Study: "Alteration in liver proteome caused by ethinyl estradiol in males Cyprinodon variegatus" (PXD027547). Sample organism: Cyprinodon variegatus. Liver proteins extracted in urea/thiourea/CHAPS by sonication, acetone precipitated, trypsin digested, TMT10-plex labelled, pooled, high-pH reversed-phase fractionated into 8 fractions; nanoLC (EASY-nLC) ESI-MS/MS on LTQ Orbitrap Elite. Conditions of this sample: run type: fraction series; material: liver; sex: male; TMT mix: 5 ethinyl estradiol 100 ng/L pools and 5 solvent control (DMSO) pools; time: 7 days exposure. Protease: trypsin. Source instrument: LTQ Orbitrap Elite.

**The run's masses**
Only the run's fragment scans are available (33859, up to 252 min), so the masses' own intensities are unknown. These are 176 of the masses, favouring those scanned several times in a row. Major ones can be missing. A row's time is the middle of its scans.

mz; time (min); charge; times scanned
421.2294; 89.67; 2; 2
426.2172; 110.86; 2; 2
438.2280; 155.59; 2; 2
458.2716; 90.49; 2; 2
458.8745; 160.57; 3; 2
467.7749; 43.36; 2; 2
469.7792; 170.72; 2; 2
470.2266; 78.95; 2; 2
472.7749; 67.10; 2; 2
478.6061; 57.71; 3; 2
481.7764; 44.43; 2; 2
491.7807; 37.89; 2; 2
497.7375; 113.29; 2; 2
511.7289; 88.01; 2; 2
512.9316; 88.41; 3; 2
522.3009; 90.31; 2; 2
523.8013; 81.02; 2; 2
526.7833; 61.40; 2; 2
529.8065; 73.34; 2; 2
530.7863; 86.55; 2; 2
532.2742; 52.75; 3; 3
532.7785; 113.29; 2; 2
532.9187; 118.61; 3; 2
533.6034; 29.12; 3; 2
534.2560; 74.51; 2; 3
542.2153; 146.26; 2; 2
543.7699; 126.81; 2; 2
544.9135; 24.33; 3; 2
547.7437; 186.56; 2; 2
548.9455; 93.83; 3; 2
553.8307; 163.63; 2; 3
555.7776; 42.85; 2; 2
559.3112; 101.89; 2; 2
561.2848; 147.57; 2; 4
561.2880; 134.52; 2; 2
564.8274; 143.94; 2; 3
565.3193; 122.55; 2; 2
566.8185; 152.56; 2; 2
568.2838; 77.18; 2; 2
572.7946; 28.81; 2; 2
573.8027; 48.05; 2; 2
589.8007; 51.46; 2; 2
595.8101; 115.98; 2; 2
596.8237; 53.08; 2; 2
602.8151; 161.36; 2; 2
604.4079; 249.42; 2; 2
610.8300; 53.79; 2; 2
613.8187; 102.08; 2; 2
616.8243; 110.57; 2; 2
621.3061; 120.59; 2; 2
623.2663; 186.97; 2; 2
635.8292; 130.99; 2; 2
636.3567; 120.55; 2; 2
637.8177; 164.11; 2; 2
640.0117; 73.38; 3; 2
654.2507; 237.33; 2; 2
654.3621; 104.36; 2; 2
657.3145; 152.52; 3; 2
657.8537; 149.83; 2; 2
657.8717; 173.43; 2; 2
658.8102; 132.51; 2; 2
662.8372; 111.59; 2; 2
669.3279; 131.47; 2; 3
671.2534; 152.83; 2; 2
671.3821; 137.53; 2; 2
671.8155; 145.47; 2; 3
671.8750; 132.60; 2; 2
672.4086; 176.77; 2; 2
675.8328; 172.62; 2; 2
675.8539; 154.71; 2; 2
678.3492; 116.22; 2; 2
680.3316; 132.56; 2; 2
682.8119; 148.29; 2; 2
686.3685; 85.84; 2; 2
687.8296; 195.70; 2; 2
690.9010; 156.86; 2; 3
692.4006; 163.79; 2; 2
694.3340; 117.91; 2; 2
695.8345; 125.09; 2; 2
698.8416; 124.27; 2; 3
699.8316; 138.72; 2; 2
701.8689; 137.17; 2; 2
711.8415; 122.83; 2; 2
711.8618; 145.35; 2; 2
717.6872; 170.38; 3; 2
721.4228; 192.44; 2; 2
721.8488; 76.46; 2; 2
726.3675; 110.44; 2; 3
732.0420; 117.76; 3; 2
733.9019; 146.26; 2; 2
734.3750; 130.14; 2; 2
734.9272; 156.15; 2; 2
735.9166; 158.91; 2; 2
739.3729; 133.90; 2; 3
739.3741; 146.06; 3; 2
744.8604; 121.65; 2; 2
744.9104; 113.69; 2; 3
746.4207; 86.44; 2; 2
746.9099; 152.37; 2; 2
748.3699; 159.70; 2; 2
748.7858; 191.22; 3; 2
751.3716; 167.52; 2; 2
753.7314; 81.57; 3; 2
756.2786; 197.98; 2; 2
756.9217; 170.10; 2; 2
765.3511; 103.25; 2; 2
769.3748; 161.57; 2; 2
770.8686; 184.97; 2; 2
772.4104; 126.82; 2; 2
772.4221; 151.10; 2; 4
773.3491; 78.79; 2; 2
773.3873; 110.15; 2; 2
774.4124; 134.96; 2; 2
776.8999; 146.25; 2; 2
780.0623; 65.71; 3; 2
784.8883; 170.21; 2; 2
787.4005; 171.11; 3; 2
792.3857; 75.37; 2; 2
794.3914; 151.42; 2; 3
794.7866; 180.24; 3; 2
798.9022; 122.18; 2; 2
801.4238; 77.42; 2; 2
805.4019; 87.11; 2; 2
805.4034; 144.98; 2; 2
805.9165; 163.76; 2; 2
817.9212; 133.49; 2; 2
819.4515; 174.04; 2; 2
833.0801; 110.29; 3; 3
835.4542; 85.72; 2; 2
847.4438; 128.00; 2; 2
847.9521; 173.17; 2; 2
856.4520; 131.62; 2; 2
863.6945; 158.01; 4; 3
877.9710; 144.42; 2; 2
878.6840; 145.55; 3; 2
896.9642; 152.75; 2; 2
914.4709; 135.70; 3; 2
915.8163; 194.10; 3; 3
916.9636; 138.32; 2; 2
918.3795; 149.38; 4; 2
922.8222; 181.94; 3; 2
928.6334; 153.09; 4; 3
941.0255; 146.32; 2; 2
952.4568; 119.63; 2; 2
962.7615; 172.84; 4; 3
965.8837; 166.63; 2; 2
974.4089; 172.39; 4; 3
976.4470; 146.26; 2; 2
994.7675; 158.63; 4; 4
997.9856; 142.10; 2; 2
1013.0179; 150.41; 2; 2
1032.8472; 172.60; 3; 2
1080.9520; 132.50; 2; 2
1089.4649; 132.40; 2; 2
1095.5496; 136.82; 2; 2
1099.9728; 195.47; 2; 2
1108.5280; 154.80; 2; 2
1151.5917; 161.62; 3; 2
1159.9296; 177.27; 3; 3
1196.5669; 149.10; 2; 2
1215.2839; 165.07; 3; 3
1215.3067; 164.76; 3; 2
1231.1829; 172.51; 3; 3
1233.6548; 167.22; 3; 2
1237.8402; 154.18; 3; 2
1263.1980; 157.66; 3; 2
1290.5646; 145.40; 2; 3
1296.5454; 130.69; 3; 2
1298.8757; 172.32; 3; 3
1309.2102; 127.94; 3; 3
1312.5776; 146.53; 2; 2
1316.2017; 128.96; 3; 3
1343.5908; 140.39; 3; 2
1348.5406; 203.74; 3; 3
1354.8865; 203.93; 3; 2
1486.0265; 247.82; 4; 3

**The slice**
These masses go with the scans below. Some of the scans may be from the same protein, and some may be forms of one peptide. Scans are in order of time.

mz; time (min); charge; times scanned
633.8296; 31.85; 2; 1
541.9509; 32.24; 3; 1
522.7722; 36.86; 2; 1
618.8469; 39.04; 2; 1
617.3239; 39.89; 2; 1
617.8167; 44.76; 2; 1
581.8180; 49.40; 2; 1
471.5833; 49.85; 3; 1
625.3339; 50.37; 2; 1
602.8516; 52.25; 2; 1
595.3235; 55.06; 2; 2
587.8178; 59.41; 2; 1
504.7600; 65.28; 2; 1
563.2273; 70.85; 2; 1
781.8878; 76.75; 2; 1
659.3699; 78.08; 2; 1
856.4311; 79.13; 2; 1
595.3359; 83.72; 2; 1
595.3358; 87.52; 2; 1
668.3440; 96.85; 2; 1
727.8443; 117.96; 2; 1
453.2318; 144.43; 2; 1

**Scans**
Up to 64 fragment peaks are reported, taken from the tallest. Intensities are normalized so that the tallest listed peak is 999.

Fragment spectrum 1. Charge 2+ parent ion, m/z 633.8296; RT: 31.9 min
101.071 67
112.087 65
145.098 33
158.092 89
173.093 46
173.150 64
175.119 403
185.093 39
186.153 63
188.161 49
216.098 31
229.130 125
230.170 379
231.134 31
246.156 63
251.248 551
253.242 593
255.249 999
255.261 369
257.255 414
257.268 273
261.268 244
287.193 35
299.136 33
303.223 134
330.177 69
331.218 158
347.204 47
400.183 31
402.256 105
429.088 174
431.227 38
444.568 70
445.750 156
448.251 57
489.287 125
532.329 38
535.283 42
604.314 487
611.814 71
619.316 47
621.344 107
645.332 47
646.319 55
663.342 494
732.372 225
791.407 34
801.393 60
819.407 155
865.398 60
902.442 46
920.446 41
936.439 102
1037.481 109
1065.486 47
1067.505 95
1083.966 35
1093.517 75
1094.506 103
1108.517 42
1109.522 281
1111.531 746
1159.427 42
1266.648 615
Ranked matches:
- [+229.1629]-TASDQSTTAR (0.99)
Marked peaks:
101.071 67 imm(Q)
112.087 65 imm(R-NH3)
145.098 33 ?
158.092 89 y1-NH3
173.093 46 ?
173.150 64 ?
175.119 403 y1
185.093 39 ?
186.153 63 ?
188.161 49 ?
216.098 31 ?
229.130 125 y2-NH3
230.170 379 whole tag
231.134 31 ?
246.156 63 y2
251.248 551 ?
253.242 593 ?
255.249 999 ?
255.261 369 ?
257.255 414 ?
257.268 273 ?
261.268 244 ?
287.193 35 ?
299.136 33 ?
303.223 134 a1
330.177 69 y3-NH3
331.218 158 b1
347.204 47 y3
400.183 31 ?
402.256 105 b2
429.088 174 ?
431.227 38 y4-NH3
444.568 70 ?
445.750 156 ?
448.251 57 y4
489.287 125 b3
532.329 38 ?
535.283 42 y5
604.314 487 b4
611.814 71 ?
619.316 47 ?
621.344 107 ?
645.332 47 y6-H2O
646.319 55 y6-NH3
663.342 494 y6
732.372 225 b5
791.407 34 a6
801.393 60 b6-H2O
819.407 155 b6
865.398 60 y8
902.442 46 b7-H2O
920.446 41 b7
936.439 102 y9
1037.481 109 ?
1065.486 47 ?
1067.505 95 ?
1083.966 35 ?
1093.517 75 ?
1094.506 103 ?
1108.517 42 ?
1109.522 281 ?
1111.531 746 ?
1159.427 42 ?
1266.648 615 precursor

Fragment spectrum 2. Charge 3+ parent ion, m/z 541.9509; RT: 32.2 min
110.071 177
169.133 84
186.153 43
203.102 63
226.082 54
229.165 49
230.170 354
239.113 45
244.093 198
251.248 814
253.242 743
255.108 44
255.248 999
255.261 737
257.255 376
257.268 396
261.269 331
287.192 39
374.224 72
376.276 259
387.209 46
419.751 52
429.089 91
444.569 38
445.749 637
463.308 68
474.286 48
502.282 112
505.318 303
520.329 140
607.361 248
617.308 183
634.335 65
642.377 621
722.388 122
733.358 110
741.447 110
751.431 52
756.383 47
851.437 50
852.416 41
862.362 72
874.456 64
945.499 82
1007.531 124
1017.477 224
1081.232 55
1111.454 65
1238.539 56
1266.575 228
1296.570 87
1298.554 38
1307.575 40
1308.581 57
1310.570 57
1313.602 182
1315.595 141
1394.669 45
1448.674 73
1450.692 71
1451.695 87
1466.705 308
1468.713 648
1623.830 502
Ranked matches:
- [+229.1629]-GSQDREDSGSK[+229.1629] (0.90)
Marked peaks:
110.071 177 ?
169.133 84 ?
186.153 43 ?
203.102 63 ?
226.082 54 ?
229.165 49 ?
230.170 354 whole tag
239.113 45 ?
244.093 198 ?
251.248 814 ?
253.242 743 ?
255.108 44 ?
255.248 999 ?
255.261 737 ?
257.255 376 ?
257.268 396 ?
261.269 331 ?
287.192 39 b1
374.224 72 b2
376.276 259 y1
387.209 46 b5^2
419.751 52 ?
429.089 91 ?
444.569 38 ?
445.749 637 ?
463.308 68 y2
474.286 48 a3
502.282 112 b3
505.318 303 ?
520.329 140 y3
607.361 248 y4
617.308 183 b4
634.335 65 ?
642.377 621 ?
722.388 122 y5
733.358 110 ?
741.447 110 ?
751.431 52 ?
756.383 47 b5-NH3
851.437 50 y6
852.416 41 ?
862.362 72 ?
874.456 64 ?
945.499 82 ?
1007.531 124 y7
1017.477 224 b7
1081.232 55 ?
1111.454 65 ?
1238.539 56 ?
1266.575 228 ?
1296.570 87 ?
1298.554 38 ?
1307.575 40 ?
1308.581 57 ?
1310.570 57 ?
1313.602 182 ?
1315.595 141 ?
1394.669 45 ?
1448.674 73 ?
1450.692 71 ?
1451.695 87 ?
1466.705 308 ?
1468.713 648 ?
1623.830 502 precursor

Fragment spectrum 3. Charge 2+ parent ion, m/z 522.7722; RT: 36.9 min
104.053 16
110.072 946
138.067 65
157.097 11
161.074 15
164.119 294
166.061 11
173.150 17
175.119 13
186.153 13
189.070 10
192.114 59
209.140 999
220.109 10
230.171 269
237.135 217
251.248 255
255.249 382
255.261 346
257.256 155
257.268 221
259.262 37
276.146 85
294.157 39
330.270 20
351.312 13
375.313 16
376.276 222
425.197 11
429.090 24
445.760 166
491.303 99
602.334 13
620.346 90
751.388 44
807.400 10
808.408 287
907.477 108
Ranked matches:
- HVGMEDK[+229.1629] (0.99)
Marked peaks:
104.053 16 imm(M)
110.072 946 imm(H)
138.067 65 ?
157.097 11 int VG
161.074 15 int GM-CO
164.119 294 ?
166.061 11 ?
173.150 17 ?
175.119 13 ?
186.153 13 ?
189.070 10 int GM
192.114 59 ?
209.140 999 a2
220.109 10 ?
230.171 269 whole tag
237.135 217 b2
251.248 255 ?
255.249 382 ?
255.261 346 ?
257.256 155 ?
257.268 221 ?
259.262 37 ?
276.146 85 b3-H2O
294.157 39 b3
330.270 20 ?
351.312 13 ?
375.313 16 ?
376.276 222 y1
425.197 11 b4
429.090 24 ?
445.760 166 ?
491.303 99 y2
602.334 13 y3-H2O
620.346 90 y3
751.388 44 y4
807.400 10 ?
808.408 287 y5
907.477 108 y6

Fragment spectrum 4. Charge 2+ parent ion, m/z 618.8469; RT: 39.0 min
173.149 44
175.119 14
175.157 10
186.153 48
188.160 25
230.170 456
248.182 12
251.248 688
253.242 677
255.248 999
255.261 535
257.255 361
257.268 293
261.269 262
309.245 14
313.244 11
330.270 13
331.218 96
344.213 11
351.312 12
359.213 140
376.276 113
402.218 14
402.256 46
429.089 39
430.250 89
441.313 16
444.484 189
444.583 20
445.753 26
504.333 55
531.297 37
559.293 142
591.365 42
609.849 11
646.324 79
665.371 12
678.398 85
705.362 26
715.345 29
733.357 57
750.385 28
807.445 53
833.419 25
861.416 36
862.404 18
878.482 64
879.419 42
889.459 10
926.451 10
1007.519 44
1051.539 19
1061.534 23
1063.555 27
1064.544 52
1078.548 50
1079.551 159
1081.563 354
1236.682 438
Ranked matches:
- [+229.1629]-EAESSQK[+229.1629] (0.99)
Marked peaks:
173.149 44 ?
175.119 14 ?
175.157 10 ?
186.153 48 ?
188.160 25 ?
230.170 456 whole tag
248.182 12 ?
251.248 688 ?
253.242 677 ?
255.248 999 ?
255.261 535 ?
257.255 361 ?
257.268 293 ?
261.269 262 ?
309.245 14 ?
313.244 11 ?
330.270 13 ?
331.218 96 a1
344.213 11 ?
351.312 12 ?
359.213 140 b1
376.276 113 y1
402.218 14 ?
402.256 46 a2
429.089 39 ?
430.250 89 b2
441.313 16 ?
444.484 189 ?
444.583 20 ?
445.753 26 ?
504.333 55 y2
531.297 37 a3
559.293 142 b3
591.365 42 y3
609.849 11 ?
646.324 79 b4
665.371 12 ?
678.398 85 y4
705.362 26 a5
715.345 29 b5-H2O
733.357 57 b5
750.385 28 ?
807.445 53 y5
833.419 25 a6
861.416 36 b6
862.404 18 ?
878.482 64 y6
879.419 42 ?
889.459 10 ?
926.451 10 ?
1007.519 44 ?
1051.539 19 ?
1061.534 23 ?
1063.555 27 ?
1064.544 52 ?
1078.548 50 ?
1079.551 159 ?
1081.563 354 ?
1236.682 438 precursor

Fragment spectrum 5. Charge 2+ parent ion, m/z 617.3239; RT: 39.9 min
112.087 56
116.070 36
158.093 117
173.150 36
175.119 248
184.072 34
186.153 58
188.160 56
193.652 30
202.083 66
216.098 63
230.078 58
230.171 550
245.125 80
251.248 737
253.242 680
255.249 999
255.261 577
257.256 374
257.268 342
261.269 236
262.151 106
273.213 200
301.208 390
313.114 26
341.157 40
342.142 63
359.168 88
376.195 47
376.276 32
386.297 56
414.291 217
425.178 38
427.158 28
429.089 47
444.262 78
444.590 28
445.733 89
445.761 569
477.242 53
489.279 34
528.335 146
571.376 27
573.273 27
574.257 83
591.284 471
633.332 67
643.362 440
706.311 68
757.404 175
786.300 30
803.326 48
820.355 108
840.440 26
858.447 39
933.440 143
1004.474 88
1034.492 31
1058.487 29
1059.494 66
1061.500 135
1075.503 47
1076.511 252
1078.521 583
Ranked matches:
- [+229.1629]-AINDNTNSR (0.99)
Marked peaks:
112.087 56 imm(R-NH3)
116.070 36 ?
158.093 117 y1-NH3
173.150 36 ?
175.119 248 y1
184.072 34 ?
186.153 58 ?
188.160 56 ?
193.652 30 ?
202.083 66 ?
216.098 63 ?
230.078 58 ?
230.171 550 whole tag
245.125 80 y2-NH3
251.248 737 ?
253.242 680 ?
255.249 999 ?
255.261 577 ?
257.256 374 ?
257.268 342 ?
261.269 236 ?
262.151 106 y2
273.213 200 a1
301.208 390 b1
313.114 26 ?
341.157 40 ?
342.142 63 ?
359.168 88 y3-NH3
376.195 47 y3
376.276 32 ?
386.297 56 a2
414.291 217 b2
425.178 38 ?
427.158 28 ?
429.089 47 ?
444.262 78 ?
444.590 28 ?
445.733 89 ?
445.761 569 ?
477.242 53 y4
489.279 34 ?
528.335 146 b3
571.376 27 ?
573.273 27 y5-H2O
574.257 83 y5-NH3
591.284 471 y5
633.332 67 ?
643.362 440 b4
706.311 68 y6
757.404 175 b5
786.300 30 ?
803.326 48 y7-NH3
820.355 108 y7
840.440 26 b6-H2O
858.447 39 b6
933.440 143 y8
1004.474 88 ?
1034.492 31 ?
1058.487 29 ?
1059.494 66 ?
1061.500 135 ?
1075.503 47 ?
1076.511 252 ?
1078.521 583 ?

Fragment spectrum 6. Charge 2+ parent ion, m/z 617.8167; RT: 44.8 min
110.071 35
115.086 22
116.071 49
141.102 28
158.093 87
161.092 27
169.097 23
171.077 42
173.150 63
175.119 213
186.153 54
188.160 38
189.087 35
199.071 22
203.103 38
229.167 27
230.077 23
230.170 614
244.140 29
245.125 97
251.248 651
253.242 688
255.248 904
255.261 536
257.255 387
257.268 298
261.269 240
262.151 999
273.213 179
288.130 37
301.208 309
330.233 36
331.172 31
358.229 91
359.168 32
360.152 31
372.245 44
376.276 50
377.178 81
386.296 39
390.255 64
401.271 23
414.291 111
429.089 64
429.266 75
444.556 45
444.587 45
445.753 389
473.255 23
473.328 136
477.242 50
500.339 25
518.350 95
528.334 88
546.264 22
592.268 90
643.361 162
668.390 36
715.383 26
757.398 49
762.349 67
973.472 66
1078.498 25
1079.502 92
Compared with scan 5, this peptide measures about 0.99 Da heavier. The peaks in common include scan 5's b1, b2, b3, b4, b5, y1 and y2. Shifted by that mass: that scan's y3 to 377.178, y5 to 592.268.
Ranked matches:
- [+229.1629]-AINDNTN[+0.9840]SR (0.99)
Marked peaks:
110.071 35 ?
115.086 22 ?
116.071 49 ?
141.102 28 ?
158.093 87 y1-NH3
161.092 27 ?
169.097 23 ?
171.077 42 ?
173.150 63 ?
175.119 213 y1
186.153 54 ?
188.160 38 ?
189.087 35 ?
199.071 22 ?
203.103 38 ?
229.167 27 ?
230.077 23 ?
230.170 614 whole tag
244.140 29 y2-H2O
245.125 97 y2-NH3
251.248 651 ?
253.242 688 ?
255.248 904 ?
255.261 536 ?
257.255 387 ?
257.268 298 ?
261.269 240 ?
262.151 999 y2
273.213 179 a1
288.130 37 ?
301.208 309 b1
330.233 36 ?
331.172 31 ?
358.229 91 ?
359.168 32 y3-H2O
360.152 31 y3-NH3
372.245 44 ?
376.276 50 ?
377.178 81 y3
386.296 39 a2
390.255 64 ?
401.271 23 ?
414.291 111 b2
429.089 64 ?
429.266 75 ?
444.556 45 ?
444.587 45 ?
445.753 389 ?
473.255 23 ?
473.328 136 ?
477.242 50 ?
500.339 25 a3
518.350 95 ?
528.334 88 b3
546.264 22 ?
592.268 90 y5
643.361 162 b4
668.390 36 ?
715.383 26 ?
757.398 49 b5
762.349 67 ?
973.472 66 b7
1078.498 25 ?
1079.502 92 ?

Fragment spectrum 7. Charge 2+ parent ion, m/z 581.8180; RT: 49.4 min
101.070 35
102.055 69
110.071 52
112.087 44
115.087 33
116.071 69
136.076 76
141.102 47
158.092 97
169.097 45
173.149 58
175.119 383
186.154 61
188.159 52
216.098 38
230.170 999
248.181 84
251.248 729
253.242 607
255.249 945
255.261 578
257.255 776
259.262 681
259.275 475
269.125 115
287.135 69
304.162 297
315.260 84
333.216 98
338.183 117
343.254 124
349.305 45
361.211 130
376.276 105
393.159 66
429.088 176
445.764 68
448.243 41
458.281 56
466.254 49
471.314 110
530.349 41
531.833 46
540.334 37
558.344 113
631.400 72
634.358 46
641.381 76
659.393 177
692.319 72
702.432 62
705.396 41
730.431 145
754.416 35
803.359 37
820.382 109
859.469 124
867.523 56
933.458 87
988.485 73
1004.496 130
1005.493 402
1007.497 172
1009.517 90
Ranked matches:
- [+229.1629]-LQSTAEER (0.99)
Marked peaks:
101.070 35 imm(Q)
102.055 69 imm(E)
110.071 52 ?
112.087 44 imm(R-NH3)
115.087 33 ?
116.071 69 ?
136.076 76 ?
141.102 47 ?
158.092 97 y1-NH3
169.097 45 ?
173.149 58 ?
175.119 383 y1
186.154 61 ?
188.159 52 ?
216.098 38 ?
230.170 999 whole tag
248.181 84 ?
251.248 729 ?
253.242 607 ?
255.249 945 ?
255.261 578 ?
257.255 776 ?
259.262 681 ?
259.275 475 ?
269.125 115 ?
287.135 69 y2-NH3
304.162 297 y2
315.260 84 a1
333.216 98 ?
338.183 117 ?
343.254 124 b1
349.305 45 ?
361.211 130 ?
376.276 105 ?
393.159 66 ?
429.088 176 ?
445.764 68 ?
448.243 41 ?
458.281 56 ?
466.254 49 ?
471.314 110 b2
530.349 41 a3
531.833 46 ?
540.334 37 b3-H2O
558.344 113 b3
631.400 72 a4
634.358 46 ?
641.381 76 b4-H2O
659.393 177 b4
692.319 72 y6
702.432 62 a5
705.396 41 ?
730.431 145 b5
754.416 35 ?
803.359 37 y7-NH3
820.382 109 y7
859.469 124 b6
867.523 56 ?
933.458 87 ?
988.485 73 ?
1004.496 130 ?
1005.493 402 ?
1007.497 172 ?
1009.517 90 ?

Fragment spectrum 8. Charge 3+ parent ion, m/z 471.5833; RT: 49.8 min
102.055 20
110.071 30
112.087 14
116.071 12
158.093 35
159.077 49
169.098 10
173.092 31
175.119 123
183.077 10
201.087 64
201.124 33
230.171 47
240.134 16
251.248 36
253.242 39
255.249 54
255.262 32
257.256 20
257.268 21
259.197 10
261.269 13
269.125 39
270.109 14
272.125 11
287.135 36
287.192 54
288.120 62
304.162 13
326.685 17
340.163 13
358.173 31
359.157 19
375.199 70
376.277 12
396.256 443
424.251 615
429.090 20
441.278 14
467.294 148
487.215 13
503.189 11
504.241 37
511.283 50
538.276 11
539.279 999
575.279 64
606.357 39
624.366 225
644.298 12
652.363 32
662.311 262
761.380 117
Ranked matches:
- [+229.1629]-GHDIVSAEAER (0.99)
Marked peaks:
102.055 20 imm(E)
110.071 30 imm(H)
112.087 14 imm(R-NH3)
116.071 12 ?
158.093 35 y1-NH3
159.077 49 int SA
169.098 10 ?
173.092 31 int AE-CO
175.119 123 y1
183.077 10 int AE-H2O
201.087 64 int AE
201.124 33 ?
230.171 47 whole tag
240.134 16 ?
251.248 36 ?
253.242 39 ?
255.249 54 ?
255.262 32 ?
257.256 20 ?
257.268 21 ?
259.197 10 a1
261.269 13 ?
269.125 39 ?
270.109 14 int SAE-H2O
272.125 11 int AEA
287.135 36 y2-NH3
287.192 54 b1
288.120 62 int SAE
304.162 13 y2
326.685 17 b4^2
340.163 13 ?
358.173 31 y3-NH3
359.157 19 int SAEA
375.199 70 y3
376.277 12 ?
396.256 443 a2
424.251 615 b2
429.090 20 ?
441.278 14 ?
467.294 148 ?
487.215 13 y4-NH3
503.189 11 ?
504.241 37 y4
511.283 50 a3
538.276 11 ?
539.279 999 b3
575.279 64 y5
606.357 39 ?
624.366 225 a4
644.298 12 y6-H2O
652.363 32 b4
662.311 262 y6
761.380 117 y7

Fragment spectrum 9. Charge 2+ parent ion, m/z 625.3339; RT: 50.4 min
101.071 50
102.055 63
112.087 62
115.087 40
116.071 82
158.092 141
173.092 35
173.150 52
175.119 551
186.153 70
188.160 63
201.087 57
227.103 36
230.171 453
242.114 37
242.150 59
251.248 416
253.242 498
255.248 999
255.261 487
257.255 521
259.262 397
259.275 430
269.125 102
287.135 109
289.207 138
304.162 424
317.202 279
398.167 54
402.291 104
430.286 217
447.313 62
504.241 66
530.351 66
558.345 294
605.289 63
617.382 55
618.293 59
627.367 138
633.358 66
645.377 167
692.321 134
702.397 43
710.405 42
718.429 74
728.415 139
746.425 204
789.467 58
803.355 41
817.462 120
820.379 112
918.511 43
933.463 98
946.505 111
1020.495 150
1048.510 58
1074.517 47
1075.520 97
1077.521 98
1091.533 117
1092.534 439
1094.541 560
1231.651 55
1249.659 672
Against scan 7, this peptide measures about 87.03 Da heavier. Shared peaks include scan 7's y1, y2, y6 and y7. Shifted by that mass: that scan's b1 to 430.286 (b2 here), b2 to 558.345 (b3 here), b3 to 645.377 (b4 here), b4 to 746.425 (b5 here), b5 to 817.462 (b6 here).
Ranked matches:
- [+229.1629]-SLQSTAEER (0.99)
Marked peaks:
101.071 50 imm(Q)
102.055 63 imm(E)
112.087 62 imm(R-NH3)
115.087 40 ?
116.071 82 ?
158.092 141 y1-NH3
173.092 35 ?
173.150 52 ?
175.119 551 y1
186.153 70 ?
188.160 63 ?
201.087 57 ?
227.103 36 ?
230.171 453 whole tag
242.114 37 ?
242.150 59 ?
251.248 416 ?
253.242 498 ?
255.248 999 ?
255.261 487 ?
257.255 521 ?
259.262 397 ?
259.275 430 ?
269.125 102 ?
287.135 109 y2-NH3
289.207 138 a1
304.162 424 y2
317.202 279 b1
398.167 54 ?
402.291 104 a2
430.286 217 b2
447.313 62 ?
504.241 66 y4
530.351 66 a3
558.345 294 b3
605.289 63 y5
617.382 55 a4
618.293 59 ?
627.367 138 b4-H2O
633.358 66 ?
645.377 167 b4
692.321 134 y6
702.397 43 ?
710.405 42 ?
718.429 74 a5
728.415 139 b5-H2O
746.425 204 b5
789.467 58 a6
803.355 41 y7-NH3
817.462 120 b6
820.379 112 y7
918.511 43 a7
933.463 98 y8
946.505 111 b7
1020.495 150 ?
1048.510 58 ?
1074.517 47 ?
1075.520 97 ?
1077.521 98 ?
1091.533 117 ?
1092.534 439 ?
1094.541 560 ?
1231.651 55 ?
1249.659 672 precursor

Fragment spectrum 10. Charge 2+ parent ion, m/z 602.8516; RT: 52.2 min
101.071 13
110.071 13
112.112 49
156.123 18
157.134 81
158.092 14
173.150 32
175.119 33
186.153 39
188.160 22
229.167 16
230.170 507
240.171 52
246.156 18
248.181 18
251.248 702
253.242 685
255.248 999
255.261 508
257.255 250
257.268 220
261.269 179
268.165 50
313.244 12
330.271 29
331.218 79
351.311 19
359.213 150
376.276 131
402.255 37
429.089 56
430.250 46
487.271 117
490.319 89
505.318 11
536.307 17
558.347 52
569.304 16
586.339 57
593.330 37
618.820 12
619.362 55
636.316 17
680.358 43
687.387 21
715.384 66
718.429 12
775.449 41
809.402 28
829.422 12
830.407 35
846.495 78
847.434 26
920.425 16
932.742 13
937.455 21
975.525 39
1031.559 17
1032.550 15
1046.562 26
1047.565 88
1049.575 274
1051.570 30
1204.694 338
Ranked matches:
- [+229.1629]-EAGVENK[+229.1629] (0.90)
Marked peaks:
101.071 13 ?
110.071 13 ?
112.112 49 ?
156.123 18 ?
157.134 81 ?
158.092 14 ?
173.150 32 ?
175.119 33 ?
186.153 39 ?
188.160 22 ?
229.167 16 ?
230.170 507 whole tag
240.171 52 ?
246.156 18 ?
248.181 18 ?
251.248 702 ?
253.242 685 ?
255.248 999 ?
255.261 508 ?
257.255 250 ?
257.268 220 ?
261.269 179 ?
268.165 50 ?
313.244 12 ?
330.271 29 ?
331.218 79 a1
351.311 19 ?
359.213 150 b1
376.276 131 y1
402.255 37 a2
429.089 56 ?
430.250 46 b2
487.271 117 b3
490.319 89 y2
505.318 11 ?
536.307 17 ?
558.347 52 a4
569.304 16 ?
586.339 57 b4
593.330 37 ?
618.820 12 ?
619.362 55 y3
636.316 17 ?
680.358 43 ?
687.387 21 a5
715.384 66 b5
718.429 12 y4
775.449 41 y5
809.402 28 ?
829.422 12 b6
830.407 35 ?
846.495 78 y6
847.434 26 ?
920.425 16 ?
932.742 13 ?
937.455 21 ?
975.525 39 ?
1031.559 17 ?
1032.550 15 ?
1046.562 26 ?
1047.565 88 ?
1049.575 274 ?
1051.570 30 ?
1204.694 338 precursor

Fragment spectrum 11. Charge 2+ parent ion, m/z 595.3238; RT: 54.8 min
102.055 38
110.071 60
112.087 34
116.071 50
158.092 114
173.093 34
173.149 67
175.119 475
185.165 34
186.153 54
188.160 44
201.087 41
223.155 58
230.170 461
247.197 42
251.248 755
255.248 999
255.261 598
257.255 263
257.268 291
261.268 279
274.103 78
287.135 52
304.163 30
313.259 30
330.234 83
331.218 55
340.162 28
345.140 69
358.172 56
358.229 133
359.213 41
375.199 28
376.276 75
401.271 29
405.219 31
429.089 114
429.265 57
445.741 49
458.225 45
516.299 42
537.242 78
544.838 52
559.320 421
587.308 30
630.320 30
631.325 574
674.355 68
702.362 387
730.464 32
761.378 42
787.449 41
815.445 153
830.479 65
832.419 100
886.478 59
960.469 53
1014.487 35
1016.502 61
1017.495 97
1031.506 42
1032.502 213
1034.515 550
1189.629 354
Ranked matches:
- [+229.1629]-QASDALAER (0.99)
Marked peaks:
102.055 38 imm(E)
110.071 60 ?
112.087 34 imm(R-NH3)
116.071 50 ?
158.092 114 y1-NH3
173.093 34 ?
173.149 67 ?
175.119 475 y1
185.165 34 ?
186.153 54 ?
188.160 44 ?
201.087 41 ?
223.155 58 ?
230.170 461 whole tag
247.197 42 ?
251.248 755 ?
255.248 999 ?
255.261 598 ?
257.255 263 ?
257.268 291 ?
261.268 279 ?
274.103 78 int ASD
287.135 52 y2-NH3
304.163 30 y2
313.259 30 ?
330.234 83 a1
331.218 55 ?
340.162 28 ?
345.140 69 int ASDA
358.172 56 y3-NH3
358.229 133 b1
359.213 41 ?
375.199 28 y3
376.276 75 ?
401.271 29 a2
405.219 31 ?
429.089 114 ?
429.265 57 b2
445.741 49 ?
458.225 45 ?
516.299 42 b3
537.242 78 ?
544.838 52 ?
559.320 421 y5
587.308 30 ?
630.320 30 ?
631.325 574 b4
674.355 68 ?
702.362 387 b5
730.464 32 ?
761.378 42 y7
787.449 41 a6
815.445 153 b6
830.479 65 ?
832.419 100 y8
886.478 59 b7
960.469 53 ?
1014.487 35 ?
1016.502 61 ?
1017.495 97 ?
1031.506 42 ?
1032.502 213 ?
1034.515 550 ?
1189.629 354 ?

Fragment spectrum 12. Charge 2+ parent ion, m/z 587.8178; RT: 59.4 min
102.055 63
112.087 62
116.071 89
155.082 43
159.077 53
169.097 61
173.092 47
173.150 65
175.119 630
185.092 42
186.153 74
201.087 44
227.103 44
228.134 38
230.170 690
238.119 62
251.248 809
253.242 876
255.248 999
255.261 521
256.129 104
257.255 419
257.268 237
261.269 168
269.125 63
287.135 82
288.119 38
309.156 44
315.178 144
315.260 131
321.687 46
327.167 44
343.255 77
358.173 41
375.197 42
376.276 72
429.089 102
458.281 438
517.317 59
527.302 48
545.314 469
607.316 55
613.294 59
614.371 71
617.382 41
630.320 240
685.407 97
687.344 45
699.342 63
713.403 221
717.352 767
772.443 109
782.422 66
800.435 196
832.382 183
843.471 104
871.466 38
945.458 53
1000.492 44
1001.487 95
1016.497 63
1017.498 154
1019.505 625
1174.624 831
Ranked matches:
- [+229.1629]-LDSPASAER (0.99)
Marked peaks:
102.055 63 imm(E)
112.087 62 imm(R-NH3)
116.071 89 ?
155.082 43 ?
159.077 53 ?
169.097 61 ?
173.092 47 ?
173.150 65 ?
175.119 630 y1
185.092 42 ?
186.153 74 ?
201.087 44 ?
227.103 44 ?
228.134 38 ?
230.170 690 whole tag
238.119 62 int SPA-H2O
251.248 809 ?
253.242 876 ?
255.248 999 ?
255.261 521 ?
256.129 104 int SPA
257.255 419 ?
257.268 237 ?
261.269 168 ?
269.125 63 ?
287.135 82 y2-NH3
288.119 38 int SAE
309.156 44 ?
315.178 144 ?
315.260 131 a1
321.687 46 ?
327.167 44 int PASA
343.255 77 b1
358.173 41 y3-NH3
375.197 42 y3
376.276 72 ?
429.089 102 ?
458.281 438 b2
517.317 59 a3
527.302 48 b3-H2O
545.314 469 b3
607.316 55 ?
613.294 59 y6-NH3
614.371 71 ?
617.382 41 ?
630.320 240 y6
685.407 97 a5
687.344 45 ?
699.342 63 y7-H2O
713.403 221 b5
717.352 767 y7
772.443 109 a6
782.422 66 b6-H2O
800.435 196 b6
832.382 183 y8
843.471 104 ?
871.466 38 b7
945.458 53 ?
1000.492 44 ?
1001.487 95 ?
1016.497 63 ?
1017.498 154 ?
1019.505 625 ?
1174.624 831 precursor

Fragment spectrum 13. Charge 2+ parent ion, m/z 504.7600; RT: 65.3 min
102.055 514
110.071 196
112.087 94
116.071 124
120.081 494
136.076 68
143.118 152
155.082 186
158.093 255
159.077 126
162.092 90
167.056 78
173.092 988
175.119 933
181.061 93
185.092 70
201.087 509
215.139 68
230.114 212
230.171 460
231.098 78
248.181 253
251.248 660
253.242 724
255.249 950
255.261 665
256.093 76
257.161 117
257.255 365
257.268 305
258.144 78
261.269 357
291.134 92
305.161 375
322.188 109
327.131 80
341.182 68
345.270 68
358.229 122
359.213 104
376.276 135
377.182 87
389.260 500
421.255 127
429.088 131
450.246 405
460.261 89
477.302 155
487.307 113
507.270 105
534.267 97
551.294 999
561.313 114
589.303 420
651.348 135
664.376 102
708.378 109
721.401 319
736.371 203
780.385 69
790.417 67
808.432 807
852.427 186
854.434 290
Ranked matches:
- AESGITGAFR (0.99)
Marked peaks:
102.055 514 imm(E)
110.071 196 ?
112.087 94 imm(R-NH3)
116.071 124 ?
120.081 494 imm(F)
136.076 68 ?
143.118 152 ?
155.082 186 ?
158.093 255 y1-NH3
159.077 126 ?
162.092 90 ?
167.056 78 ?
173.092 988 a2
175.119 933 y1
181.061 93 ?
185.092 70 ?
201.087 509 b2
215.139 68 ?
230.114 212 int TGA
230.171 460 ?
231.098 78 ?
248.181 253 ?
251.248 660 ?
253.242 724 ?
255.249 950 ?
255.261 665 ?
256.093 76 ?
257.161 117 ?
257.255 365 ?
257.268 305 ?
258.144 78 int SGI
261.269 357 ?
291.134 92 ?
305.161 375 y2-NH3
322.188 109 y2
327.131 80 b4-H2O
341.182 68 ?
345.270 68 ?
358.229 122 ?
359.213 104 ?
376.276 135 ?
377.182 87 int TGAF
389.260 500 ?
421.255 127 ?
429.088 131 ?
450.246 405 y4
460.261 89 ?
477.302 155 ?
487.307 113 ?
507.270 105 ?
534.267 97 y5-NH3
551.294 999 y5
561.313 114 ?
589.303 420 ?
651.348 135 ?
664.376 102 y6
708.378 109 ?
721.401 319 y7
736.371 203 ?
780.385 69 ?
790.417 67 y8-H2O
808.432 807 y8
852.427 186 ?
854.434 290 ?

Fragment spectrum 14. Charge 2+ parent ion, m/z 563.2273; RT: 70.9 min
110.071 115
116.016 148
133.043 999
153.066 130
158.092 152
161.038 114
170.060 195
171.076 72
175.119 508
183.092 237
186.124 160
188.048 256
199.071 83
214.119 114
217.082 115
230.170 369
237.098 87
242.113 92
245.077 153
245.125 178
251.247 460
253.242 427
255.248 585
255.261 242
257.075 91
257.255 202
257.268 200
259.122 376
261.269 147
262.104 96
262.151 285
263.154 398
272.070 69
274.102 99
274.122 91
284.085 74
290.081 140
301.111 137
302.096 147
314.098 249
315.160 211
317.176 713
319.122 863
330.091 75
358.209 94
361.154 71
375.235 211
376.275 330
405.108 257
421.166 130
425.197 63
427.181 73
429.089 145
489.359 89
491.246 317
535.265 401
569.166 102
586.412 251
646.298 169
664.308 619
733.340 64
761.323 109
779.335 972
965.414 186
Ranked matches:
- C[+57.0215]WDEC[+57.0215]LSR (0.99)
Marked peaks:
110.071 115 ?
116.016 148 ?
133.043 999 a1
153.066 130 ?
158.092 152 y1-NH3
161.038 114 ?
170.060 195 ?
171.076 72 ?
175.119 508 y1
183.092 237 ?
186.124 160 ?
188.048 256 ?
199.071 83 ?
214.119 114 ?
217.082 115 ?
230.170 369 ?
237.098 87 ?
242.113 92 ?
245.077 153 ?
245.125 178 y2-NH3
251.247 460 ?
253.242 427 ?
255.248 585 ?
255.261 242 ?
257.075 91 ?
257.255 202 ?
257.268 200 ?
259.122 376 ?
261.269 147 ?
262.104 96 ?
262.151 285 y2
263.154 398 ?
272.070 69 ?
274.102 99 ?
274.122 91 ?
284.085 74 ?
290.081 140 ?
301.111 137 ?
302.096 147 ?
314.098 249 ?
315.160 211 ?
317.176 713 ?
319.122 863 a2
330.091 75 ?
358.209 94 y3-NH3
361.154 71 int C[+57.0215]LS
375.235 211 y3
376.275 330 ?
405.108 257 int DEC[+57.0215]
421.166 130 ?
425.197 63 ?
427.181 73 ?
429.089 145 ?
489.359 89 ?
491.246 317 ?
535.265 401 y4
569.166 102 ?
586.412 251 ?
646.298 169 y5-H2O
664.308 619 y5
733.340 64 ?
761.323 109 y6-H2O
779.335 972 y6
965.414 186 y7

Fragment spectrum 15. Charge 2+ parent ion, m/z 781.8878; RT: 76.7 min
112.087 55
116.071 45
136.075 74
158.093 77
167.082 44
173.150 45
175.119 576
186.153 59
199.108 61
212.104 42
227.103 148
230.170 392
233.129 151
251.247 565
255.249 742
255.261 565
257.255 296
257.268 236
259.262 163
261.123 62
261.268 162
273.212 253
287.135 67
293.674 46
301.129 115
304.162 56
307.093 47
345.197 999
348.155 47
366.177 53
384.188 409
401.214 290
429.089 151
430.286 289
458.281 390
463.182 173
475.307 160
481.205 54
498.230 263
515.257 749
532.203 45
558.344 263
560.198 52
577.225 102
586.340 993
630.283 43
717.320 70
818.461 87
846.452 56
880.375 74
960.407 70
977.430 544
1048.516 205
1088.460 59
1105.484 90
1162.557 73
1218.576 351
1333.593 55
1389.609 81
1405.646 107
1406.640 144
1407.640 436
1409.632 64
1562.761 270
Ranked matches:
- [+229.1629]-DLQPYSDNPER (0.99)
Marked peaks:
112.087 55 imm(R-NH3)
116.071 45 ?
136.075 74 imm(Y)
158.093 77 y1-NH3
167.082 44 ?
173.150 45 ?
175.119 576 y1
186.153 59 ?
199.108 61 int PE-CO
212.104 42 int NP
227.103 148 int PE
230.170 392 whole tag
233.129 151 int PY-CO
251.247 565 ?
255.249 742 ?
255.261 565 ?
257.255 296 ?
257.268 236 ?
259.262 163 ?
261.123 62 int PY
261.268 162 ?
273.212 253 ?
287.135 67 y2-NH3
293.674 46 ?
301.129 115 ?
304.162 56 y2
307.093 47 ?
345.197 999 b1
348.155 47 int PYS
366.177 53 ?
384.188 409 y3-NH3
401.214 290 y3
429.089 151 ?
430.286 289 a2
458.281 390 b2
463.182 173 int PYSD
475.307 160 ?
481.205 54 ?
498.230 263 y4-NH3
515.257 749 y4
532.203 45 ?
558.344 263 a3
560.198 52 ?
577.225 102 int PYSDN
586.340 993 b3
630.283 43 y5
717.320 70 y6
818.461 87 a5
846.452 56 b5
880.375 74 y7
960.407 70 y8-NH3
977.430 544 y8
1048.516 205 b7
1088.460 59 y9-NH3
1105.484 90 y9
1162.557 73 b8
1218.576 351 y10
1333.593 55 ?
1389.609 81 ?
1405.646 107 ?
1406.640 144 ?
1407.640 436 ?
1409.632 64 ?
1562.761 270 precursor

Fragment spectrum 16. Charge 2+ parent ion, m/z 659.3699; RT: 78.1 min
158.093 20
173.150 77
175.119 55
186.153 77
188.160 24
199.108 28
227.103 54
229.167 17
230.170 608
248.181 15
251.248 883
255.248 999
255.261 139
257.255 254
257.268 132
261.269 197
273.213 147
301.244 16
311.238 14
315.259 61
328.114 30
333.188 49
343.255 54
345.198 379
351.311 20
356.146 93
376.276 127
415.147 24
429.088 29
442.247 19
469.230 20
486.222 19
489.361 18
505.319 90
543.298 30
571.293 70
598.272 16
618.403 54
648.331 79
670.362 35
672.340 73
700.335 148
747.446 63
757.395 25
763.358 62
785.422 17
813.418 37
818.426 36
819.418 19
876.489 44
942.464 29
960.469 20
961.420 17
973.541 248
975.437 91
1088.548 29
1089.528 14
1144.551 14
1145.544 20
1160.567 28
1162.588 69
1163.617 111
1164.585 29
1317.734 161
Ranked matches:
- [+229.1629]-DPEEIEK[+229.1629] (0.99)
Marked peaks:
158.093 20 ?
173.150 77 ?
175.119 55 ?
186.153 77 ?
188.160 24 ?
199.108 28 ?
227.103 54 ?
229.167 17 ?
230.170 608 whole tag
248.181 15 ?
251.248 883 ?
255.248 999 ?
255.261 139 ?
257.255 254 ?
257.268 132 ?
261.269 197 ?
273.213 147 ?
301.244 16 ?
311.238 14 ?
315.259 61 ?
328.114 30 ?
333.188 49 ?
343.255 54 ?
345.198 379 b1
351.311 20 ?
356.146 93 int PEE
376.276 127 y1
415.147 24 ?
429.088 29 ?
442.247 19 b2
469.230 20 int PEEI
486.222 19 ?
489.361 18 ?
505.319 90 y2
543.298 30 a3
571.293 70 b3
598.272 16 int PEEIE
618.403 54 y3
648.331 79 ?
670.362 35 ?
672.340 73 a4
700.335 148 b4
747.446 63 y4
757.395 25 ?
763.358 62 ?
785.422 17 a5
813.418 37 b5
818.426 36 ?
819.418 19 ?
876.489 44 y5
942.464 29 b6
960.469 20 ?
961.420 17 ?
973.541 248 y6
975.437 91 ?
1088.548 29 ?
1089.528 14 ?
1144.551 14 ?
1145.544 20 ?
1160.567 28 ?
1162.588 69 ?
1163.617 111 ?
1164.585 29 ?
1317.734 161 precursor

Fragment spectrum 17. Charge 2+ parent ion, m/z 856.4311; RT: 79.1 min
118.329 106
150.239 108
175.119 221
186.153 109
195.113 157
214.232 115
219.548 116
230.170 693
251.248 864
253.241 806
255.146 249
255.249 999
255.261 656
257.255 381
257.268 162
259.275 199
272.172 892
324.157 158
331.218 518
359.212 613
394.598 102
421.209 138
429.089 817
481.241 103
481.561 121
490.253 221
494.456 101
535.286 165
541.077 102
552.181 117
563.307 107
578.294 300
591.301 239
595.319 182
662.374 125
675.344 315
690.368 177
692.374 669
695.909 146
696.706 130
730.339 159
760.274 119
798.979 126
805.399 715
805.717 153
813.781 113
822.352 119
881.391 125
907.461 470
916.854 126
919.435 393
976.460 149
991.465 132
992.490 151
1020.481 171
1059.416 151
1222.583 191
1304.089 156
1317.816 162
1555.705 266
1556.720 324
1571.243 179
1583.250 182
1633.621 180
Ranked matches:
- [+229.1629]-EMTVDNTPPPEPR (0.99)
Marked peaks:
118.329 106 ?
150.239 108 ?
175.119 221 y1
186.153 109 ?
195.113 157 ?
214.232 115 ?
219.548 116 ?
230.170 693 whole tag
251.248 864 ?
253.241 806 ?
255.146 249 y2-NH3
255.249 999 ?
255.261 656 ?
257.255 381 ?
257.268 162 ?
259.275 199 ?
272.172 892 y2
324.157 158 int PPE
331.218 518 a1
359.212 613 b1
394.598 102 ?
421.209 138 int PPPE
429.089 817 ?
481.241 103 y4-NH3
481.561 121 ?
490.253 221 b2
494.456 101 ?
535.286 165 ?
541.077 102 ?
552.181 117 ?
563.307 107 a3
578.294 300 y5-NH3
591.301 239 b3
595.319 182 y5
662.374 125 a4
675.344 315 y6-NH3
690.368 177 b4
692.374 669 y6
695.909 146 ?
696.706 130 ?
730.339 159 ?
760.274 119 ?
798.979 126 ?
805.399 715 b5
805.717 153 ?
813.781 113 ?
822.352 119 ?
881.391 125 ?
907.461 470 y8
916.854 126 ?
919.435 393 b6
976.460 149 ?
991.465 132 ?
992.490 151 a7
1020.481 171 b7
1059.416 151 ?
1222.583 191 ?
1304.089 156 ?
1317.816 162 ?
1555.705 266 ?
1556.720 324 ?
1571.243 179 ?
1583.250 182 ?
1633.621 180 ?

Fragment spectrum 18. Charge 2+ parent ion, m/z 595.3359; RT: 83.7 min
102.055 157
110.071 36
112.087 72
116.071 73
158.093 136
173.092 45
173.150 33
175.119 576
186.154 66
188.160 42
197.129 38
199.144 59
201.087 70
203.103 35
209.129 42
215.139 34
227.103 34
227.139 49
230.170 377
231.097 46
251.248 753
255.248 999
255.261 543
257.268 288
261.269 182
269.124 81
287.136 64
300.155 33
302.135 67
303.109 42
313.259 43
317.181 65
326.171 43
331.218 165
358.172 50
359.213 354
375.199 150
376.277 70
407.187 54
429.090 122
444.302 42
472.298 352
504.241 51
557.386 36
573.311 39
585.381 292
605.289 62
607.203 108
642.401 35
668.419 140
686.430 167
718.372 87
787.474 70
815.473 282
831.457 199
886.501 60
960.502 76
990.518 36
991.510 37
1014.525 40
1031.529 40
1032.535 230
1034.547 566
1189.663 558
Ranked matches:
- [+229.1629]-ELLTEAER (0.99)
Marked peaks:
102.055 157 imm(E)
110.071 36 ?
112.087 72 imm(R-NH3)
116.071 73 ?
158.093 136 y1-NH3
173.092 45 ?
173.150 33 ?
175.119 576 y1
186.154 66 ?
188.160 42 ?
197.129 38 ?
199.144 59 ?
201.087 70 ?
203.103 35 ?
209.129 42 ?
215.139 34 ?
227.103 34 ?
227.139 49 ?
230.170 377 whole tag
231.097 46 ?
251.248 753 ?
255.248 999 ?
255.261 543 ?
257.268 288 ?
261.269 182 ?
269.124 81 ?
287.136 64 y2-NH3
300.155 33 ?
302.135 67 int TEA
303.109 42 ?
313.259 43 ?
317.181 65 ?
326.171 43 ?
331.218 165 a1
358.172 50 y3-NH3
359.213 354 b1
375.199 150 y3
376.277 70 ?
407.187 54 ?
429.090 122 ?
444.302 42 a2
472.298 352 b2
504.241 51 y4
557.386 36 a3
573.311 39 ?
585.381 292 b3
605.289 62 y5
607.203 108 ?
642.401 35 ?
668.419 140 b4-H2O
686.430 167 b4
718.372 87 y6
787.474 70 a5
815.473 282 b5
831.457 199 y7
886.501 60 b6
960.502 76 ?
990.518 36 ?
991.510 37 ?
1014.525 40 ?
1031.529 40 ?
1032.535 230 ?
1034.547 566 ?
1189.663 558 precursor

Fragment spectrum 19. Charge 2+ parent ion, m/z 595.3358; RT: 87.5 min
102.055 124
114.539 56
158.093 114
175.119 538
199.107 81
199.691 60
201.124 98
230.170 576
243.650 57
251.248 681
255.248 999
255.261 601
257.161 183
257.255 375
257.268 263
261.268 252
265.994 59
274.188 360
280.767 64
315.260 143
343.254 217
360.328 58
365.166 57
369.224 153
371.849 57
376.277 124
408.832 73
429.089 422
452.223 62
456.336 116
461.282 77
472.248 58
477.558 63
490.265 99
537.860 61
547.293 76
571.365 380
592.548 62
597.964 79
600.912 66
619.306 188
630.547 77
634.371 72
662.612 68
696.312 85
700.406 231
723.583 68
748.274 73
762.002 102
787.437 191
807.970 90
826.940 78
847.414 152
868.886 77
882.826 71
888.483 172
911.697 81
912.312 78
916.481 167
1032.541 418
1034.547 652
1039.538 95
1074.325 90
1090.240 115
Ranked matches:
- [+229.1629]-LIDESEVR (0.90)
Marked peaks:
102.055 124 imm(E)
114.539 56 ?
158.093 114 y1-NH3
175.119 538 y1
199.107 81 ?
199.691 60 ?
201.124 98 ?
230.170 576 whole tag
243.650 57 ?
251.248 681 ?
255.248 999 ?
255.261 601 ?
257.161 183 y2-NH3
257.255 375 ?
257.268 263 ?
261.268 252 ?
265.994 59 ?
274.188 360 y2
280.767 64 ?
315.260 143 a1
343.254 217 b1
360.328 58 ?
365.166 57 ?
369.224 153 ?
371.849 57 ?
376.277 124 ?
408.832 73 ?
429.089 422 ?
452.223 62 ?
456.336 116 b2
461.282 77 ?
472.248 58 y4-H2O
477.558 63 ?
490.265 99 y4
537.860 61 ?
547.293 76 ?
571.365 380 b3
592.548 62 ?
597.964 79 ?
600.912 66 ?
619.306 188 y5
630.547 77 ?
634.371 72 ?
662.612 68 ?
696.312 85 ?
700.406 231 b4
723.583 68 ?
748.274 73 ?
762.002 102 ?
787.437 191 b5
807.970 90 ?
826.940 78 ?
847.414 152 y7
868.886 77 ?
882.826 71 ?
888.483 172 a6
911.697 81 ?
912.312 78 ?
916.481 167 b6
1032.541 418 ?
1034.547 652 ?
1039.538 95 ?
1074.325 90 ?
1090.240 115 ?

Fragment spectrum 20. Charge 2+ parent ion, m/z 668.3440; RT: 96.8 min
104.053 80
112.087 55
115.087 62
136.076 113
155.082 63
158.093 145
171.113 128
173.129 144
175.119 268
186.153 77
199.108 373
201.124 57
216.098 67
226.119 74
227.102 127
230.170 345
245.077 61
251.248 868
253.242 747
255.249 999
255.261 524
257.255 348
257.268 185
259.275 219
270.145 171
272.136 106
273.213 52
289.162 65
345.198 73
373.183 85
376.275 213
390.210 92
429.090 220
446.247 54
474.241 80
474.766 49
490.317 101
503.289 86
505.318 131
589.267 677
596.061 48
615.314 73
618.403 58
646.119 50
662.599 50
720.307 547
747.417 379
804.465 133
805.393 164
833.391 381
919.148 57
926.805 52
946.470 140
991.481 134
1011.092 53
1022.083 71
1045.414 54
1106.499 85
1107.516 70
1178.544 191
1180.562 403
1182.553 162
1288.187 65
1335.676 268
Ranked matches:
- [+229.1629]-DEDMLITGGR (0.99)
Marked peaks:
104.053 80 imm(M)
112.087 55 imm(R-NH3)
115.087 62 ?
136.076 113 ?
155.082 63 ?
158.093 145 y1-NH3
171.113 128 ?
173.129 144 ?
175.119 268 y1
186.153 77 ?
199.108 373 ?
201.124 57 ?
216.098 67 int TGG
226.119 74 ?
227.102 127 ?
230.170 345 whole tag
245.077 61 ?
251.248 868 ?
253.242 747 ?
255.249 999 ?
255.261 524 ?
257.255 348 ?
257.268 185 ?
259.275 219 ?
270.145 171 ?
272.136 106 y3-NH3
273.213 52 ?
289.162 65 y3
345.198 73 b1
373.183 85 y4-NH3
376.275 213 ?
390.210 92 y4
429.090 220 ?
446.247 54 a2
474.241 80 b2
474.766 49 ?
490.317 101 ?
503.289 86 y5
505.318 131 ?
589.267 677 b3
596.061 48 ?
615.314 73 ?
618.403 58 ?
646.119 50 ?
662.599 50 ?
720.307 547 b4
747.417 379 y7
804.465 133 ?
805.393 164 a5
833.391 381 b5
919.148 57 ?
926.805 52 ?
946.470 140 b6
991.481 134 y9
1011.092 53 ?
1022.083 71 ?
1045.414 54 ?
1106.499 85 ?
1107.516 70 ?
1178.544 191 ?
1180.562 403 ?
1182.553 162 ?
1288.187 65 ?
1335.676 268 precursor

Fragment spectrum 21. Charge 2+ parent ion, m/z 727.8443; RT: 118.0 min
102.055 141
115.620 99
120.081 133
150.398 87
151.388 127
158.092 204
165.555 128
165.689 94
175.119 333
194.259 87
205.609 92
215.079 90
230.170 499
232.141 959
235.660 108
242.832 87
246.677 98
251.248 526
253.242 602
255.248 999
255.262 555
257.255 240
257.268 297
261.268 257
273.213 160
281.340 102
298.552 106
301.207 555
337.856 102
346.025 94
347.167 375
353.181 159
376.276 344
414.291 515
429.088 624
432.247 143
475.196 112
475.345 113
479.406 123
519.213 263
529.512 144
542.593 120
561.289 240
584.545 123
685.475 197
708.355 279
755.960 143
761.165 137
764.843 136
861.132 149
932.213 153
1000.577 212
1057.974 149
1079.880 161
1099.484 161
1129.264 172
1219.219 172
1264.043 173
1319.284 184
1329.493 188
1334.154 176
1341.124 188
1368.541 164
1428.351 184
Ranked matches:
- [+229.1629]-AMEFLDGDDGR (0.95)
Marked peaks:
102.055 141 imm(E)
115.620 99 ?
120.081 133 imm(F)
150.398 87 ?
151.388 127 ?
158.092 204 y1-NH3
165.555 128 ?
165.689 94 ?
175.119 333 y1
194.259 87 ?
205.609 92 ?
215.079 90 ?
230.170 499 whole tag
232.141 959 y2
235.660 108 ?
242.832 87 ?
246.677 98 ?
251.248 526 ?
253.242 602 ?
255.248 999 ?
255.262 555 ?
257.255 240 ?
257.268 297 ?
261.268 257 ?
273.213 160 a1
281.340 102 ?
298.552 106 ?
301.207 555 b1
337.856 102 ?
346.025 94 ?
347.167 375 y3
353.181 159 ?
376.276 344 ?
414.291 515 ?
429.088 624 ?
432.247 143 b2
475.196 112 ?
475.345 113 ?
479.406 123 ?
519.213 263 y5
529.512 144 ?
542.593 120 ?
561.289 240 b3
584.545 123 ?
685.475 197 ?
708.355 279 b4
755.960 143 ?
761.165 137 ?
764.843 136 ?
861.132 149 ?
932.213 153 ?
1000.577 212 ?
1057.974 149 ?
1079.880 161 ?
1099.484 161 ?
1129.264 172 ?
1219.219 172 ?
1264.043 173 ?
1319.284 184 ?
1329.493 188 ?
1334.154 176 ?
1341.124 188 ?
1368.541 164 ?
1428.351 184 ?

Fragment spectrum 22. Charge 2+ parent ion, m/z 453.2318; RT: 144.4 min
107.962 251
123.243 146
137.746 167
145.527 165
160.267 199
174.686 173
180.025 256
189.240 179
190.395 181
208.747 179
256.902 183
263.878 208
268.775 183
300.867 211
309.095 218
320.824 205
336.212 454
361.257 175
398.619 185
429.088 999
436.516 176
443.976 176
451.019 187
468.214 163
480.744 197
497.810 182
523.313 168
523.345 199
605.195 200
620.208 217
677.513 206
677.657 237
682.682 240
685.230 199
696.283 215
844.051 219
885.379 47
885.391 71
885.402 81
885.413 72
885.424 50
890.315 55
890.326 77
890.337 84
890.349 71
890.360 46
Ranked matches: unassigned

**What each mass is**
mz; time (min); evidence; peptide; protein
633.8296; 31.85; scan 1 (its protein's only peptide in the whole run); [+229.1629]-TASDQSTTAR; Eukaryotic translation initiation factor 4E type 2 (A0A3Q2CH01) (rests on one peptide)
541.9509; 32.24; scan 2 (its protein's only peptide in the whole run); [+229.1629]-GSQDREDSGSK[+229.1629]; Transmembrane protein 160 (A0A3Q2DE95) (rests on one peptide)
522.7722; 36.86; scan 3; HVGMEDK[+229.1629]; KMO
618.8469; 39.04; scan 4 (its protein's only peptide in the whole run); [+229.1629]-EAESSQK[+229.1629]; DAB adaptor protein 2 (A0A3Q2FBV8) (rests on one peptide)
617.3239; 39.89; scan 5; [+229.1629]-AINDNTNSR; Transmembrane p24 trafficking protein 2 (A0A3Q2FKM5)
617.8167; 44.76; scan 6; [+229.1629]-AINDNTN[+0.9840]SR; Transmembrane p24 trafficking protein 2 (A0A3Q2FKM5)
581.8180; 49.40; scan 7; [+229.1629]-LQSTAEER; Ribosomal protein L15 (A0A3Q2CWI5)
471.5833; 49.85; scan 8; [+229.1629]-GHDIVSAEAER; FinTRIM family, member 82 (A0A3Q2D7F3)
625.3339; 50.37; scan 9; [+229.1629]-SLQSTAEER; Ribosomal protein L15 (A0A3Q2CWI5)
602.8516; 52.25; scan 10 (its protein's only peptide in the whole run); [+229.1629]-EAGVENK[+229.1629]; Catechol-O-methyltransferase domain containing 1 (A0A3Q2D5G2) (rests on one peptide)
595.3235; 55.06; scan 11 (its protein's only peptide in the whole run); [+229.1629]-QASDALAER; Serine protease 59, putative (A0A3Q2FIF7) (rests on one peptide)
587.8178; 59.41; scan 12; [+229.1629]-LDSPASAER; Xanthine dehydrogenase/oxidase (A0A3Q2CXN6)
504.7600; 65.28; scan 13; AESGITGAFR; Xanthine dehydrogenase/oxidase (A0A3Q2CXN6)
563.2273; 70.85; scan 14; C[+57.0215]WDEC[+57.0215]LSR; Xanthine dehydrogenase/oxidase (A0A3Q2CXN6)
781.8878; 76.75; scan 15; [+229.1629]-DLQPYSDNPER; FinTRIM family, member 82 (A0A3Q2D7F3)
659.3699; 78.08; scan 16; [+229.1629]-DPEEIEK[+229.1629]; RPSA
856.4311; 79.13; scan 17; [+229.1629]-EMTVDNTPPPEPR; FinTRIM family, member 82 (A0A3Q2D7F3)
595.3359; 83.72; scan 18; [+229.1629]-ELLTEAER; KMO
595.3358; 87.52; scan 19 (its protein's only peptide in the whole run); [+229.1629]-LIDESEVR; 17S U2 SnRNP complex component HTATSF1 (A0A3Q2E5R9) (rests on one peptide)
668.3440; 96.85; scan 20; [+229.1629]-DEDMLITGGR; Xanthine dehydrogenase/oxidase (A0A3Q2CXN6)
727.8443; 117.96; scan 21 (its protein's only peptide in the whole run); [+229.1629]-AMEFLDGDDGR; Copine-3 (A0A3Q2DI87) (rests on one peptide)
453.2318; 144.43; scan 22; unlabelled; -

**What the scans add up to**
- Scans 3 and 18: 2 peptides of Kynurenine 3-monooxygenase (KMO, A0A3Q2CHD3). These scans cover residues 71-77 and 120-127 of its 480 residues.
- Scans 7 and 9: 2 peptides of Ribosomal protein L15 (A0A3Q2CWI5). These scans cover residues 97-105 of its 204 residues.
- Scans 8, 15 and 17: 3 peptides of FinTRIM family, member 82 (A0A3Q2D7F3). These scans cover residues 182-192, 381-393 and 430-440 of its 573 residues.
- Scans 12, 13, 14 and 20: 4 peptides of Xanthine dehydrogenase/oxidase (A0A3Q2CXN6). These scans cover residues 847-856, 984-991 and 1300-1318 of its 1346 residues.